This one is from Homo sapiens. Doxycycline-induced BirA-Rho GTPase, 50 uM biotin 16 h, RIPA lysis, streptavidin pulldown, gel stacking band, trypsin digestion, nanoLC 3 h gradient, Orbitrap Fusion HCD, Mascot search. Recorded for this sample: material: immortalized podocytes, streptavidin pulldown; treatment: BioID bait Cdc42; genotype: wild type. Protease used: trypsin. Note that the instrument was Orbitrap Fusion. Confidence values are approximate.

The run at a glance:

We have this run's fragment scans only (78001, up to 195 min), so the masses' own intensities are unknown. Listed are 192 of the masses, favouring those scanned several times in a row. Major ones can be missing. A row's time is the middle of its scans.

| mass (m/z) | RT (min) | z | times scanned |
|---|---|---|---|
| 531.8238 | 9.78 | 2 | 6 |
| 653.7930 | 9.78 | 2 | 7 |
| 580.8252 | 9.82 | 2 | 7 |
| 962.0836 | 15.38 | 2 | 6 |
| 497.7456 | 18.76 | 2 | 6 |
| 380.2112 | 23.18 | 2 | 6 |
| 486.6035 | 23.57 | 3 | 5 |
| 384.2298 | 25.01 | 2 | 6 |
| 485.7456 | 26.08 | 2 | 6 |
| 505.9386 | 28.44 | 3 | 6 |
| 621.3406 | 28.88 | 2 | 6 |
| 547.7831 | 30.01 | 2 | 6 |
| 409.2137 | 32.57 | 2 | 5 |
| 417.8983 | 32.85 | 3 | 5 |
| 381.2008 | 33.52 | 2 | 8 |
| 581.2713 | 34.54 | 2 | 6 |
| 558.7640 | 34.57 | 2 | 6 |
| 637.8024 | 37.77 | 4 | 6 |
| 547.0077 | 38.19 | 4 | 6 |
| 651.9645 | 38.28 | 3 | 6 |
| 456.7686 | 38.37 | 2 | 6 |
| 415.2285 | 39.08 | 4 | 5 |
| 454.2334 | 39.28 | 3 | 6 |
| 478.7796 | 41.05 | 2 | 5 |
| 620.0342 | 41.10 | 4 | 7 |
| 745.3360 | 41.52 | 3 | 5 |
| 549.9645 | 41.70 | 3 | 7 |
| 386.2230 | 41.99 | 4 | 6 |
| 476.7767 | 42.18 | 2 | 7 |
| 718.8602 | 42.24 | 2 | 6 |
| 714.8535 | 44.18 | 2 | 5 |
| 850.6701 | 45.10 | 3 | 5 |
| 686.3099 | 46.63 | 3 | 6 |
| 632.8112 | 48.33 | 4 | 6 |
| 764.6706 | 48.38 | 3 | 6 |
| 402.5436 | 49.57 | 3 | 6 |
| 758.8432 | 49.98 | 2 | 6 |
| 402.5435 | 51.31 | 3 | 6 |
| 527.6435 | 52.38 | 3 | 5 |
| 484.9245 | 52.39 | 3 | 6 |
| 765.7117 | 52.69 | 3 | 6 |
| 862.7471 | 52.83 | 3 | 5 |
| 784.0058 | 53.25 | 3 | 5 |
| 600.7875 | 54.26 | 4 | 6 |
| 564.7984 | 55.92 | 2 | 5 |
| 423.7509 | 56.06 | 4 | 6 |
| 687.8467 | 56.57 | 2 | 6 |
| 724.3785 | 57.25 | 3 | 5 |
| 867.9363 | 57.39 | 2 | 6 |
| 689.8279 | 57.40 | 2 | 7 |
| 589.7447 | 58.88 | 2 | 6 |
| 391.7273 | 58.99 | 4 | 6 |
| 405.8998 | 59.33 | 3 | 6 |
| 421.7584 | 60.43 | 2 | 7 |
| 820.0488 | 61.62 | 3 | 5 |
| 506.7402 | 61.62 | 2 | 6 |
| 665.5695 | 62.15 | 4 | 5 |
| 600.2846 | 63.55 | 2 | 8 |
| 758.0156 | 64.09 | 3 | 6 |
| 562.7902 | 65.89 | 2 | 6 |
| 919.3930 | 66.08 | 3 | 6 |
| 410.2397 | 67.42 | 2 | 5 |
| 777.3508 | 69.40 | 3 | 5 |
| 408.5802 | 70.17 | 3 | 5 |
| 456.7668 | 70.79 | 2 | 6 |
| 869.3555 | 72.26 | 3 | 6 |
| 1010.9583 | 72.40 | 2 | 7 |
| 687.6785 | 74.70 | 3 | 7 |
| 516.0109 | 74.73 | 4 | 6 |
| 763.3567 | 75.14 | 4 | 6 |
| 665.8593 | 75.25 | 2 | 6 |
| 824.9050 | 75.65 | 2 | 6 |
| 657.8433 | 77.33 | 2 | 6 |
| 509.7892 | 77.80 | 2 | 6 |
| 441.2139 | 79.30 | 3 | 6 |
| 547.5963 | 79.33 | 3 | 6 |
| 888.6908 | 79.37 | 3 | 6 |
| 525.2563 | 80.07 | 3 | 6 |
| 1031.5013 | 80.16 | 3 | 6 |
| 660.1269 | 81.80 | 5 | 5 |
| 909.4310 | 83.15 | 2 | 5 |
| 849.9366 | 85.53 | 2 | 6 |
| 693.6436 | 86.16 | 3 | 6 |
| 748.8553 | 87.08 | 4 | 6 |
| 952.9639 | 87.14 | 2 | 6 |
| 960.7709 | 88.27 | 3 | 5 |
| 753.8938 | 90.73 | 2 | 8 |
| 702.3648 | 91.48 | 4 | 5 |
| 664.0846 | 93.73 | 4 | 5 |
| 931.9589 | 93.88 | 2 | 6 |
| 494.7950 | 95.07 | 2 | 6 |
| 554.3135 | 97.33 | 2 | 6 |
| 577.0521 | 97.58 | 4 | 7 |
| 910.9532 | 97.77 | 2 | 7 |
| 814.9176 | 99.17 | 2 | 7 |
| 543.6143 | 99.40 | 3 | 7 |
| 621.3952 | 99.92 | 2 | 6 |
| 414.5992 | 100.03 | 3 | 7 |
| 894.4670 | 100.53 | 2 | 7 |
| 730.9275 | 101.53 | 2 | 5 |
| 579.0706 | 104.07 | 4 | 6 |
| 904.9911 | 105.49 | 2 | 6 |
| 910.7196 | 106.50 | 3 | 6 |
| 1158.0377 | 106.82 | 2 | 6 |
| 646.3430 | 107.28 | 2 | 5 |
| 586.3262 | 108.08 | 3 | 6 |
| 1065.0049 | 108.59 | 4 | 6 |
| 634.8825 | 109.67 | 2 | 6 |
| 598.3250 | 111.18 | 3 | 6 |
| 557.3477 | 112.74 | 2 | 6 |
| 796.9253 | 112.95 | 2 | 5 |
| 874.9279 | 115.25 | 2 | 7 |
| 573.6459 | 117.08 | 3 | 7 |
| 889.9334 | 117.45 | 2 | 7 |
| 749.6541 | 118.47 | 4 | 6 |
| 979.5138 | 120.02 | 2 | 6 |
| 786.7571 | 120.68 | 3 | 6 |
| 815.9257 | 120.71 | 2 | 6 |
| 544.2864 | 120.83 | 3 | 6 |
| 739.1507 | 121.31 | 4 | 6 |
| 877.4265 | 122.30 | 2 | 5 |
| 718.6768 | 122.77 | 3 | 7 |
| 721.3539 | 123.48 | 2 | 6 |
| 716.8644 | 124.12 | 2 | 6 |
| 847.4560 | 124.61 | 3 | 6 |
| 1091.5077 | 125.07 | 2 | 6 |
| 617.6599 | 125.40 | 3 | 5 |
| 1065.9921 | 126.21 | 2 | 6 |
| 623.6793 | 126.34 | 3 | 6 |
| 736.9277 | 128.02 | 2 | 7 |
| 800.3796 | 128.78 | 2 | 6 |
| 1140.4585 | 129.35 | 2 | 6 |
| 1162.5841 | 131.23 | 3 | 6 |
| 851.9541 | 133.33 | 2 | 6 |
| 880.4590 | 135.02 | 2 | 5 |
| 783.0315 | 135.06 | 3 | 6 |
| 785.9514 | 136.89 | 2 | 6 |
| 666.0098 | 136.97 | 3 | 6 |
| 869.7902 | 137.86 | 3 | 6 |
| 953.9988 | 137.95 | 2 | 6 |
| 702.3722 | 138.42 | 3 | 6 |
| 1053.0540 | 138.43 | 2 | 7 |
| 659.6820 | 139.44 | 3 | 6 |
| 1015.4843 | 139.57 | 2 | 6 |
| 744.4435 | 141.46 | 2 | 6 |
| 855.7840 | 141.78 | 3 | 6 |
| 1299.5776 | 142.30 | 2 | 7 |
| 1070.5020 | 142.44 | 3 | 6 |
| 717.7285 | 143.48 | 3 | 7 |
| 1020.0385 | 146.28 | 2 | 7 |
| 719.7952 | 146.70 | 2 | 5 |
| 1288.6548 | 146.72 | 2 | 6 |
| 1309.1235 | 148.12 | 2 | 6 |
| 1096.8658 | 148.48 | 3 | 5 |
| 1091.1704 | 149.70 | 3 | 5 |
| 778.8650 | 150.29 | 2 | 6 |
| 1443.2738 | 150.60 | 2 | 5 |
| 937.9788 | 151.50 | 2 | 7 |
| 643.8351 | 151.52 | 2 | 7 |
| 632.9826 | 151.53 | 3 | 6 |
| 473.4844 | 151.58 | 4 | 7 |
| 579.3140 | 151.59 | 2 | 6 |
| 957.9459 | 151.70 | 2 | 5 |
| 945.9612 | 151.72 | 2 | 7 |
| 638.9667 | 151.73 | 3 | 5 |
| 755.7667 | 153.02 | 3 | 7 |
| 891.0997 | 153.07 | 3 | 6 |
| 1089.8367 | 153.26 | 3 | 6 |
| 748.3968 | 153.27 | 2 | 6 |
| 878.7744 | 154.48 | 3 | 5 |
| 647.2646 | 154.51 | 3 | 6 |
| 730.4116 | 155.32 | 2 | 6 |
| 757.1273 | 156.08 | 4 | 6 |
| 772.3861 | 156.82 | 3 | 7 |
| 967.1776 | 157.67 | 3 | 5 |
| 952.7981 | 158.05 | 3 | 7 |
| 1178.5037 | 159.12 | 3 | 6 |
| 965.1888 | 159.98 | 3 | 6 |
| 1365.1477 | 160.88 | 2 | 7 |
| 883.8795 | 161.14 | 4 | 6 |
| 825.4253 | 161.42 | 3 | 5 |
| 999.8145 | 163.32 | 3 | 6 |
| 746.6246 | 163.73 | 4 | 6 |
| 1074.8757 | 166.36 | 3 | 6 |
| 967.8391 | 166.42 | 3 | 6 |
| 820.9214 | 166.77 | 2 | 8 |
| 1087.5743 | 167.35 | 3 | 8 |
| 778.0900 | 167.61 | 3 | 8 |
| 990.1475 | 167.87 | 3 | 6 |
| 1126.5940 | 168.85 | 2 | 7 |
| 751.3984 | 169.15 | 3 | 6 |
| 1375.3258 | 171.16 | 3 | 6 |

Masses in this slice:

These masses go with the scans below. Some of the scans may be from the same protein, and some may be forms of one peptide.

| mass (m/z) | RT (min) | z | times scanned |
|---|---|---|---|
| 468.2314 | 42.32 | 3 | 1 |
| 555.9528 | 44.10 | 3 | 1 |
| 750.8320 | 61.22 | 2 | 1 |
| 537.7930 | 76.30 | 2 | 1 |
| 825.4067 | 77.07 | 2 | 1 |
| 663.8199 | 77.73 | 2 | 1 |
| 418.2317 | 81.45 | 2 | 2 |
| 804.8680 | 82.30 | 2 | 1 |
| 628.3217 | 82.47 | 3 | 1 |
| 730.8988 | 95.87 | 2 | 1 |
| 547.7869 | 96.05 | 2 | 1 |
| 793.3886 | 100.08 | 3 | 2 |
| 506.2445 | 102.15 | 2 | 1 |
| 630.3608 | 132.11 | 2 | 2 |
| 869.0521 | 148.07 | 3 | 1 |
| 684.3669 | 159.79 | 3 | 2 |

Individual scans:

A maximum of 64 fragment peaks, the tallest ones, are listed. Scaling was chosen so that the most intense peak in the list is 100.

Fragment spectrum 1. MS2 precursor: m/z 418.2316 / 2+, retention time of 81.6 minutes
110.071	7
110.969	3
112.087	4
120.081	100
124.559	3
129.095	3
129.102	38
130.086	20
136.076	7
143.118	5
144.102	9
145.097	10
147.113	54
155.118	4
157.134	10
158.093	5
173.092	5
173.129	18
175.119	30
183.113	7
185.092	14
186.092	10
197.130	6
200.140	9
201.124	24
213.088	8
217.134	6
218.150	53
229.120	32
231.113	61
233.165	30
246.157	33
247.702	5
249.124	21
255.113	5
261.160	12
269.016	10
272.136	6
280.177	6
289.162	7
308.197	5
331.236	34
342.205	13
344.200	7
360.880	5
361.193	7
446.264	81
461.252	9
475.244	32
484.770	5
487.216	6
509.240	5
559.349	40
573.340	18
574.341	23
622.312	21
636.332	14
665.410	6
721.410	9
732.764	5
Candidate: EFIDLAK
How sure: high, 95%
From: Rho GTPase-activating protein 29 (ARHGAP29, Q52LW3)
Fragment matches:
imm. F	120.081
y1-H2O	129.102
y1-NH3	130.086
y1	147.113
y2-H2O	200.140
y2-NH3	201.124
y2	218.150
int ID	229.120
int FI-CO	233.165
a2	249.124
int FI	261.160
y5++	280.177
y3	331.236
int IDL	342.205
y4	446.264
b4-H2O	487.216
y5	559.349

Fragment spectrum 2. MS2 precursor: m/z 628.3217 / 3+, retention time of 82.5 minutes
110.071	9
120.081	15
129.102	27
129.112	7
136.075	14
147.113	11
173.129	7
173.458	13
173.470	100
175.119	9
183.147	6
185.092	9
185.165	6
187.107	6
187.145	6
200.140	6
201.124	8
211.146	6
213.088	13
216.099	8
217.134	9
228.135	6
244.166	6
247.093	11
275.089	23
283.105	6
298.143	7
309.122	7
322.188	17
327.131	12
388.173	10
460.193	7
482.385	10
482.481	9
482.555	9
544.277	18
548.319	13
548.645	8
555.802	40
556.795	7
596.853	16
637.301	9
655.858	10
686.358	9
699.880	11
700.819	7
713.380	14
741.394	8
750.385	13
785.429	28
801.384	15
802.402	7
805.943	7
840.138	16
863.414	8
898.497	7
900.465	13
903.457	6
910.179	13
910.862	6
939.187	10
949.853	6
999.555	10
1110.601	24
Candidate: ETNLDSLPLVDTHSK[Carboxymethyl]R
How sure: very low, 35%
From: Vimentin (VIM, P08670), if the peptide is right
Fragment matches:
imm. H	110.071
y1	175.119
b2-H2O	213.088
b3-H2O	327.131
y9++	555.802
y11++	655.858
y5	686.358
y12++	713.380
y6	801.384
y7	900.465
y9	1110.601

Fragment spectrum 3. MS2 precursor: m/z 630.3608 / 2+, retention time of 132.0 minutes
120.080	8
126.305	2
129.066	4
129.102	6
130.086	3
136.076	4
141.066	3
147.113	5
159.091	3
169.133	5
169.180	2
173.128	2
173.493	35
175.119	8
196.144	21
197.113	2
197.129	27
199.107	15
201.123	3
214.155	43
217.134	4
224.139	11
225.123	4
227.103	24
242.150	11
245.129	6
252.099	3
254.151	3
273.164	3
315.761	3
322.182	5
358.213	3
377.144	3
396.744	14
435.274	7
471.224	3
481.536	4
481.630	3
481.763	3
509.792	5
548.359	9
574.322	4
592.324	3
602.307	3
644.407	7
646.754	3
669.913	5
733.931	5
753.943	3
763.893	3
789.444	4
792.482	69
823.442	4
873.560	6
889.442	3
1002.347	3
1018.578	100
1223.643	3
Candidate: QLPEPFILFR
How sure: very high, 99%
From: Rho GTPase-activating protein 29 (ARHGAP29, Q52LW3)
Fragment matches:
imm. F	120.080
y1	175.119
int PE-CO	199.107
a2	214.155
int PF-CO	217.134
b2-H2O	224.139
b2-NH3	225.123
int PE	227.103
b2	242.150
int PF	245.129
int PFI	358.213
y6++	396.744
y3	435.274
int PEPF	471.224
y8++	509.792
y4	548.359
y6	792.482
y8	1018.578

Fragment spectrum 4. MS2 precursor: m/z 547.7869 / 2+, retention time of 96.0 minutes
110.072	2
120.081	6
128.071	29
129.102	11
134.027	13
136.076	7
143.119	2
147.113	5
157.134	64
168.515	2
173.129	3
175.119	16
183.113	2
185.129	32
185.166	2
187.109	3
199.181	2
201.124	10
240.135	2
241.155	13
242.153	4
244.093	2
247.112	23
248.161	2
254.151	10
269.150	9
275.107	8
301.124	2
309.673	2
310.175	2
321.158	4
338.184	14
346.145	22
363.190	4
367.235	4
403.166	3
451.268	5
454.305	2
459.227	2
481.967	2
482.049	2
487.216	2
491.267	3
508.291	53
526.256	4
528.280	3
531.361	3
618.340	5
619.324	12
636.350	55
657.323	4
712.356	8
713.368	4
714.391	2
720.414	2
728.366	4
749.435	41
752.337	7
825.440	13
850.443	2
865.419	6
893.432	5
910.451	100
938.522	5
Candidate: ALC[Carboxymethyl]LQGIYR
How sure: very high, 99%
From: Rho GTPase-activating protein 29 (ARHGAP29, Q52LW3)
Fragment matches:
imm. Y	136.076
a2	157.134
y1	175.119
b2	185.129
int LQ	242.153
int LC[Carboxymethyl]-CO	247.112
int LC[Carboxymethyl]	275.107
y2-NH3	321.158
y2	338.184
b3	346.145
int C[Carboxymethyl]LQ	403.166
y3	451.268
b4	459.227
y4-NH3	491.267
y4	508.291
y5-NH3	619.324
y5	636.350
y6	749.435
y7-NH3	893.432
y7	910.451

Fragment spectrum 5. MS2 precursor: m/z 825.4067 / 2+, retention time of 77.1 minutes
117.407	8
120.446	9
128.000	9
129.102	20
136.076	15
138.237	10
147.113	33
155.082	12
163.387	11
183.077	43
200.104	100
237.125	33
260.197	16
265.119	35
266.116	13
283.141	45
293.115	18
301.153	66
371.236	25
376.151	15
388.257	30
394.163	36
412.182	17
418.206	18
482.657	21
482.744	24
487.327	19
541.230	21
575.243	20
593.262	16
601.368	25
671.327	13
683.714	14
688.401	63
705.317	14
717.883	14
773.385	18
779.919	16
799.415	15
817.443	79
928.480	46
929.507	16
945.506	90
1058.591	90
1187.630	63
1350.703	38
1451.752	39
Candidate: C[Carboxymethyl]ITDTLQELVNQSK
How sure: high, 90%
From: Nuclear pore complex protein Nup155 (NUP155, O75694)
Fragment matches:
y1-H2O	129.102
y1	147.113
b3	376.151
y6	688.401
b6	705.317
y7	817.443
y8-NH3	928.480
y8	945.506
y9	1058.591

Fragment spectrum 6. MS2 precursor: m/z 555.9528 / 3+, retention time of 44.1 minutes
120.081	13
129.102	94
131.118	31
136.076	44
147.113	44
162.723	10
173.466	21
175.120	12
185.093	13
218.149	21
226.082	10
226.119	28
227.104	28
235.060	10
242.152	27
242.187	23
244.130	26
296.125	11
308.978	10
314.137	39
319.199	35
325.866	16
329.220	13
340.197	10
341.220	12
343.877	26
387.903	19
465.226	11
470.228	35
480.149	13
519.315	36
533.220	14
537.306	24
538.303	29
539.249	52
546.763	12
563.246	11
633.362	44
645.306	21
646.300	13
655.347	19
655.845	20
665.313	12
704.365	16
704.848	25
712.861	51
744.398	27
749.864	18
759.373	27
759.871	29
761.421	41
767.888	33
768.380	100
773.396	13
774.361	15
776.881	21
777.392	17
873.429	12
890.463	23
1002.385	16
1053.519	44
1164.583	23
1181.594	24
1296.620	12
Candidate: IQDKQYEQNSLTAK
How sure: very high, 99%
From: Rho GTPase-activating protein 29 (ARHGAP29, Q52LW3)
Fragment matches:
y1-H2O	129.102
imm. Y	136.076
y1	147.113
y2	218.149
b2	242.152
int DK	244.130
y3	319.199
y5	519.315
y6	633.362
y11++	655.347
y11++ 13C	655.845
y12++	712.861
y7-NH3	744.398
b6-NH3	759.373
y7	761.421
y13-H2O++	767.888
y13-NH3++	768.380
y13++	776.881
y8-NH3	873.429
y8	890.463
y9	1053.519
y10-NH3	1164.583
y10	1181.594

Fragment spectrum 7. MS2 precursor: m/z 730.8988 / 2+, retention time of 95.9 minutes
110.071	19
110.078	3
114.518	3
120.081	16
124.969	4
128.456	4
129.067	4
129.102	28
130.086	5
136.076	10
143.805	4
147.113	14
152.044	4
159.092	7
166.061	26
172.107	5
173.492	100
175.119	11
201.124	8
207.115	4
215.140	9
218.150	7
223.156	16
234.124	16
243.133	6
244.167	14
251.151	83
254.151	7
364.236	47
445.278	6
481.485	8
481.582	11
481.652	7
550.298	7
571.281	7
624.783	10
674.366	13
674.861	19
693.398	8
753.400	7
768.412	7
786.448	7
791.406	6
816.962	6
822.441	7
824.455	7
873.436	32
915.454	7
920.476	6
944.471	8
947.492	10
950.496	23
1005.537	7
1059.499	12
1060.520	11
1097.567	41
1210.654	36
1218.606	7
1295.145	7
Candidate: IHLFGAEFTQVAK
How sure: very high, 99%
From: Rho GTPase-activating protein 29 (ARHGAP29, Q52LW3)
Fragment matches:
imm. H	110.071
imm. F	120.081
int GA	129.067
y1-H2O	129.102
y1-NH3	130.086
y1	147.113
y2-NH3	201.124
y2	218.150
a2	223.156
b2	251.151
b3	364.236
y4	445.278
y12++	674.366
y6	693.398
b7	768.412
y7	822.441
y9	950.496
y10	1097.567
y11	1210.654

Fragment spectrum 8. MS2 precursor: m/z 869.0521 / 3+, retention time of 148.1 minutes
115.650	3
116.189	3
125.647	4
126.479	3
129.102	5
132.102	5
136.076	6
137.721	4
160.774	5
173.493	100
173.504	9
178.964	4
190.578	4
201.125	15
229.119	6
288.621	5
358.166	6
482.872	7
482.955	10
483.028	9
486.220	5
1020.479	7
Candidate: no reliable match

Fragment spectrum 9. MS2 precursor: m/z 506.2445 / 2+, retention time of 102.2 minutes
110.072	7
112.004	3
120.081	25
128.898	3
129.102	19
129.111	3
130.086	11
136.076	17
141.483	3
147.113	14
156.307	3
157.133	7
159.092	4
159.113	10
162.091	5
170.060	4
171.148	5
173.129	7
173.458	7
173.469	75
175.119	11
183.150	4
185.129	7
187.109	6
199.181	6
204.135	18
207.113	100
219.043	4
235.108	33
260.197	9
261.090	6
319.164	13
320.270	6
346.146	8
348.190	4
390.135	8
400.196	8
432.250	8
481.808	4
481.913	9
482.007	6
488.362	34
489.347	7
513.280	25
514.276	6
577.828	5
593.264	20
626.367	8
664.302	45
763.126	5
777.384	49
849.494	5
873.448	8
Candidate: SFLAC[Carboxymethyl]LDGK
How sure: very high, 99%
From: A-kinase anchor protein 17A (AKAP17A, Q02040)
Fragment matches:
imm. F	120.081
y1-H2O	129.102
y1-NH3	130.086
y1	147.113
int LA-CO	157.133
int LA	185.129
y2-NH3	187.109
y2	204.135
a2	207.113
b2	235.108
y3	319.164
int LAC[Carboxymethyl]	346.146
b3	348.190
int C[Carboxymethyl]LD	390.135
y4	432.250
y5	593.264
y6	664.302
y7	777.384

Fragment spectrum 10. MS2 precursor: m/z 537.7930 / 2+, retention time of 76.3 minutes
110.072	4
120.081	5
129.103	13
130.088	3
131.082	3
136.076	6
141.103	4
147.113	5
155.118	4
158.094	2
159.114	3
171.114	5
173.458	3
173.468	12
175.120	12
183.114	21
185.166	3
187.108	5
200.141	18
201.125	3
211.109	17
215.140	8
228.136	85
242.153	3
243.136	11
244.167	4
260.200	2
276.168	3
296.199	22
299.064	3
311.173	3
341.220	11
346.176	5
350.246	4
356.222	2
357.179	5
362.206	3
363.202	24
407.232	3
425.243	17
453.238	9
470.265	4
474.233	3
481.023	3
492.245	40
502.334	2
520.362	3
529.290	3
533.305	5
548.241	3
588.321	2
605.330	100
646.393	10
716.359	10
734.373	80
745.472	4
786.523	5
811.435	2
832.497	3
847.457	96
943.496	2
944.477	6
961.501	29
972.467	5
Candidate: LNLELESTR
How sure: very high, 99%
From: Rho GTPase-activating protein 29 (ARHGAP29, Q52LW3)
Fragment matches:
y1-NH3	158.094
y1	175.120
a2	200.141
b2-NH3	211.109
int LE-CO	215.140
b2	228.136
int LE	243.136
y2	276.168
b3	341.220
y3-NH3	346.176
int LEL	356.222
int NLE	357.179
y3	363.202
b4-NH3	453.238
b4	470.265
y4-H2O	474.233
y4	492.245
y5	605.330
y6-H2O	716.359
y6	734.373
y7	847.457
y8-H2O	943.496
y8-NH3	944.477
y8	961.501

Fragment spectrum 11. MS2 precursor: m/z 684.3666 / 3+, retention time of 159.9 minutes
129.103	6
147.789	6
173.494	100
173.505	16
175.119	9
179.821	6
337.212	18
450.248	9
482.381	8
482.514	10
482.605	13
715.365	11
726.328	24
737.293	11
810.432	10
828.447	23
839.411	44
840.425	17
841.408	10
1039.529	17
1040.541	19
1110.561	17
Candidate: DKELTGALIASLINC[Carboxymethyl]YIR
How sure: high, 90%
From: Nuclear pore complex protein Nup155 (NUP155, O75694)
Fragment matches:
y1	175.119
b7	715.365
y5	726.328
b8-H2O	810.432
b8	828.447
y6	839.411
y8	1039.529
y8 13C	1040.541
y9	1110.561

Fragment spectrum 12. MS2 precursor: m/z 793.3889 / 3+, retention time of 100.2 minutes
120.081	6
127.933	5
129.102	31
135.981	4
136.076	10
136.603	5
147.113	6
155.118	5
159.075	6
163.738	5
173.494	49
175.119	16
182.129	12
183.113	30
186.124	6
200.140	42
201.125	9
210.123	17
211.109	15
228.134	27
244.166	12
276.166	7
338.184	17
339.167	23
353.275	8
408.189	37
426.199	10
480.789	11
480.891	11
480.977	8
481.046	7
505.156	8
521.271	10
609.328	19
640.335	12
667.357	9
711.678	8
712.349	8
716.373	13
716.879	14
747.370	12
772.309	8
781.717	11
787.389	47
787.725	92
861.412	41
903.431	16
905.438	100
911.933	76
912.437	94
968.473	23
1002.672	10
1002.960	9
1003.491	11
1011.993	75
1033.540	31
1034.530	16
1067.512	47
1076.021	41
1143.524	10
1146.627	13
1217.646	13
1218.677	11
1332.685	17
Candidate: QVQSLTC[Carboxymethyl]EVDALKGTNESLER
How sure: very high, 99%
From: Vimentin (VIM, P08670)
Fragment matches:
y1	175.119
int SL-H2O	183.113
int KG	186.124
a2	200.140
int SL	201.125
b2-H2O	210.123
b2-NH3	211.109
b2	228.134
b3-H2O	338.184
b3-NH3	339.167
b4-NH3	426.199
y11++	609.328
b6-NH3	640.335
y13++	716.373
y13++ 13C	716.879
y6	747.370
prec-H2O+++	787.389
prec-NH3+++	787.725
y15++	861.412
y16-NH3++	903.431
y8	905.438
y16++	911.933
y16++ 13C	912.437
y17++	968.473
y18-NH3++	1003.491
y18++	1011.993
y9	1033.540
y19-NH3++	1067.512
y19++	1076.021
b10-H2O	1143.524
y10	1146.627
y11	1217.646
y12	1332.685

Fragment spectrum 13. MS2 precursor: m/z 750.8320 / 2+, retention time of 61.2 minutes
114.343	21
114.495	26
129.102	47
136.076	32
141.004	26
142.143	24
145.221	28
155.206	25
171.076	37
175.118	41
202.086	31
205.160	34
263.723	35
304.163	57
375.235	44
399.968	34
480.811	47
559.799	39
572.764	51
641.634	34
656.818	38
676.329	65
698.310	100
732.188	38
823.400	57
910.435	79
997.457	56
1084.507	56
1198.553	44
Candidate: NSTNSSSFGLSDER
How sure: very high, 99%
From: Mitochondrial fission regulator 2 (MTFR2, Q6P444)
Fragment matches:
y1	175.118
b2	202.086
y2	304.163
y6	676.329
y7	823.400
y8	910.435
y9	997.457
y10	1084.507
y11	1198.553

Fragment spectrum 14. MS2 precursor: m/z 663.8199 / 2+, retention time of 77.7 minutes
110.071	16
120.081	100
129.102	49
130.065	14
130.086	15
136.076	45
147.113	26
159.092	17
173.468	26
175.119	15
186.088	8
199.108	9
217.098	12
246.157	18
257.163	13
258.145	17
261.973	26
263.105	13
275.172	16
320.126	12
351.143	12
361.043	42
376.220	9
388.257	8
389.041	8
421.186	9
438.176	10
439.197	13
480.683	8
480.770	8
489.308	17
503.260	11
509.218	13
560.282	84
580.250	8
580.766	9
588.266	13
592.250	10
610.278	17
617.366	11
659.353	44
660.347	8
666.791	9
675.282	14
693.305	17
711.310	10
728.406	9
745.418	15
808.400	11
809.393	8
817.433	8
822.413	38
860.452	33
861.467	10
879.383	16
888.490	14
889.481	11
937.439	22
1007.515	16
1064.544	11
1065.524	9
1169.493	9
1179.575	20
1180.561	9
Candidate: FN[Deamidated]GFDQQTLQK
How sure: very high, 99%
From: Rho GTPase-activating protein 29 (ARHGAP29, Q52LW3)
Fragment matches:
imm. F	120.081
y1-H2O	129.102
y1-NH3	130.086
y1	147.113
y2-H2O	257.163
y2-NH3	258.145
b2	263.105
y2	275.172
b3	320.126
y3	388.257
y4	489.308
y5	617.366
y6-NH3	728.406
y6	745.418
y7	860.452
y8	1007.515
y9	1064.544
y10	1179.575

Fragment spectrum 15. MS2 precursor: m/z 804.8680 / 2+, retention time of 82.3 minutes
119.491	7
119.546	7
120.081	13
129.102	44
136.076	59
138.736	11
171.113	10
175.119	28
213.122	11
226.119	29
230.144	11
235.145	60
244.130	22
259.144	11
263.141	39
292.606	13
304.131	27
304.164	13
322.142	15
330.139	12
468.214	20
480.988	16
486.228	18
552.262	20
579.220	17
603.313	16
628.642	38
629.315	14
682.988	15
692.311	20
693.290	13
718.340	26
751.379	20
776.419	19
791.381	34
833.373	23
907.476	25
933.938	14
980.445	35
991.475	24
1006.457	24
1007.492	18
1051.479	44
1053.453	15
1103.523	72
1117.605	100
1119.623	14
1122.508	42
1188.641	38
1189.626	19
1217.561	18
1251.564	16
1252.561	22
Candidate: YVENPSQVLNC[Carboxymethyl]ER
How sure: very high, 99%
From: Nuclear pore complex protein Nup155 (NUP155, O75694)
Fragment matches:
imm. Y	136.076
y1	175.119
a2	235.145
b2	263.141
y2	304.164
y9++	552.262
y4	579.220
y5	692.311
y6	791.381
y8	1006.457
y9	1103.523
y10	1217.561

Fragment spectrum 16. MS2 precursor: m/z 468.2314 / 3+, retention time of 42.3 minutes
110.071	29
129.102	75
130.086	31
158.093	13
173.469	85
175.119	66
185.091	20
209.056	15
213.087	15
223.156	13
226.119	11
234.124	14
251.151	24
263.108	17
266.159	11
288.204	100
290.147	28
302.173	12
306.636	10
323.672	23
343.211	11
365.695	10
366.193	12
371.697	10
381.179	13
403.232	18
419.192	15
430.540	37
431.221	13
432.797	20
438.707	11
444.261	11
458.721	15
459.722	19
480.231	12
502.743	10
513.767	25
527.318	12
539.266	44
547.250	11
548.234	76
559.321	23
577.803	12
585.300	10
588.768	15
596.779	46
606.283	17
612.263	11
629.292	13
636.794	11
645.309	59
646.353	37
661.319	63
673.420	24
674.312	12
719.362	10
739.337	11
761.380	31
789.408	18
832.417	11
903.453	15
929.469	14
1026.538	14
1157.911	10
Candidate: LPDSSNKIEEDR
How sure: very high, 99%
From: Rho GTPase-activating protein 29 (ARHGAP29, Q52LW3)
Fragment matches:
y1-NH3	158.093
y1	175.119
y2	290.147
b7++	371.697
y3	419.192
y11+++	430.540
y9++	539.266
y4	548.234
y10++	596.779
b11-NH3++	606.283
int PDSSNK	629.292
y11-NH3++	636.794
y11++	645.309
y5	661.319
y6	789.408
y7	903.453
Another precursor seems to contribute: LHKPPADSGVDLR (3+), giving b2 251.151, y2 288.204, y3 403.232, y5 559.321, y6 646.353, y7 761.380, y8 832.417, y9 929.469

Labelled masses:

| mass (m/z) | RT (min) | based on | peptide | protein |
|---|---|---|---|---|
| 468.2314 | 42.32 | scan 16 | LPDSSNKIEEDR | ARHGAP29 |
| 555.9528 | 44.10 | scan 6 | IQDKQYEQNSLTAK | ARHGAP29 |
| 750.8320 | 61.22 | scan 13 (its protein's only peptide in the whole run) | NSTNSSSFGLSDER | MTFR2 (rests on one peptide) |
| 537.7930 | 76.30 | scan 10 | LNLELESTR | ARHGAP29 |
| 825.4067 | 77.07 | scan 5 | C[Carboxymethyl]ITDTLQELVNQSK | NUP155 |
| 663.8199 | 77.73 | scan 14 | FN[Deamidated]GFDQQTLQK | ARHGAP29 |
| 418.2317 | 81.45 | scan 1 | EFIDLAK | ARHGAP29 |
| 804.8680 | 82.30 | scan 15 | YVENPSQVLNC[Carboxymethyl]ER | NUP155 |
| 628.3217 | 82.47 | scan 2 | ETNLDSLPLVDTHSK[Carboxymethyl]R (only a guess) | VIM, if the peptide is right |
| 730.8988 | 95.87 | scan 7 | IHLFGAEFTQVAK | ARHGAP29 |
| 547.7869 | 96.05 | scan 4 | ALC[Carboxymethyl]LQGIYR | ARHGAP29 |
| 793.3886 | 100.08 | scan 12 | QVQSLTC[Carboxymethyl]EVDALKGTNESLER | VIM |
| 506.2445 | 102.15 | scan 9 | SFLAC[Carboxymethyl]LDGK | AKAP17A |
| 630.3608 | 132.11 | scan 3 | QLPEPFILFR | ARHGAP29 |
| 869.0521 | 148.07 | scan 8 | unlabelled | - |
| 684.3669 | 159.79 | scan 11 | DKELTGALIASLINC[Carboxymethyl]YIR | NUP155 |

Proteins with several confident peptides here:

- Scans 1, 3, 4, 6, 7, 10, 14 and 16: 8 peptides of Rho GTPase-activating protein 29 (ARHGAP29, Q52LW3). These scans cover residues 230-238, 506-517, 666-678, 699-707, 749-758, 762-768 and 1069-1093 of its 1261 residues.
- Scans 5, 11 and 15: 3 peptides of Nuclear pore complex protein Nup155 (NUP155, O75694). These scans cover residues 830-847, 974-987 and 1334-1346 of its 1391 residues.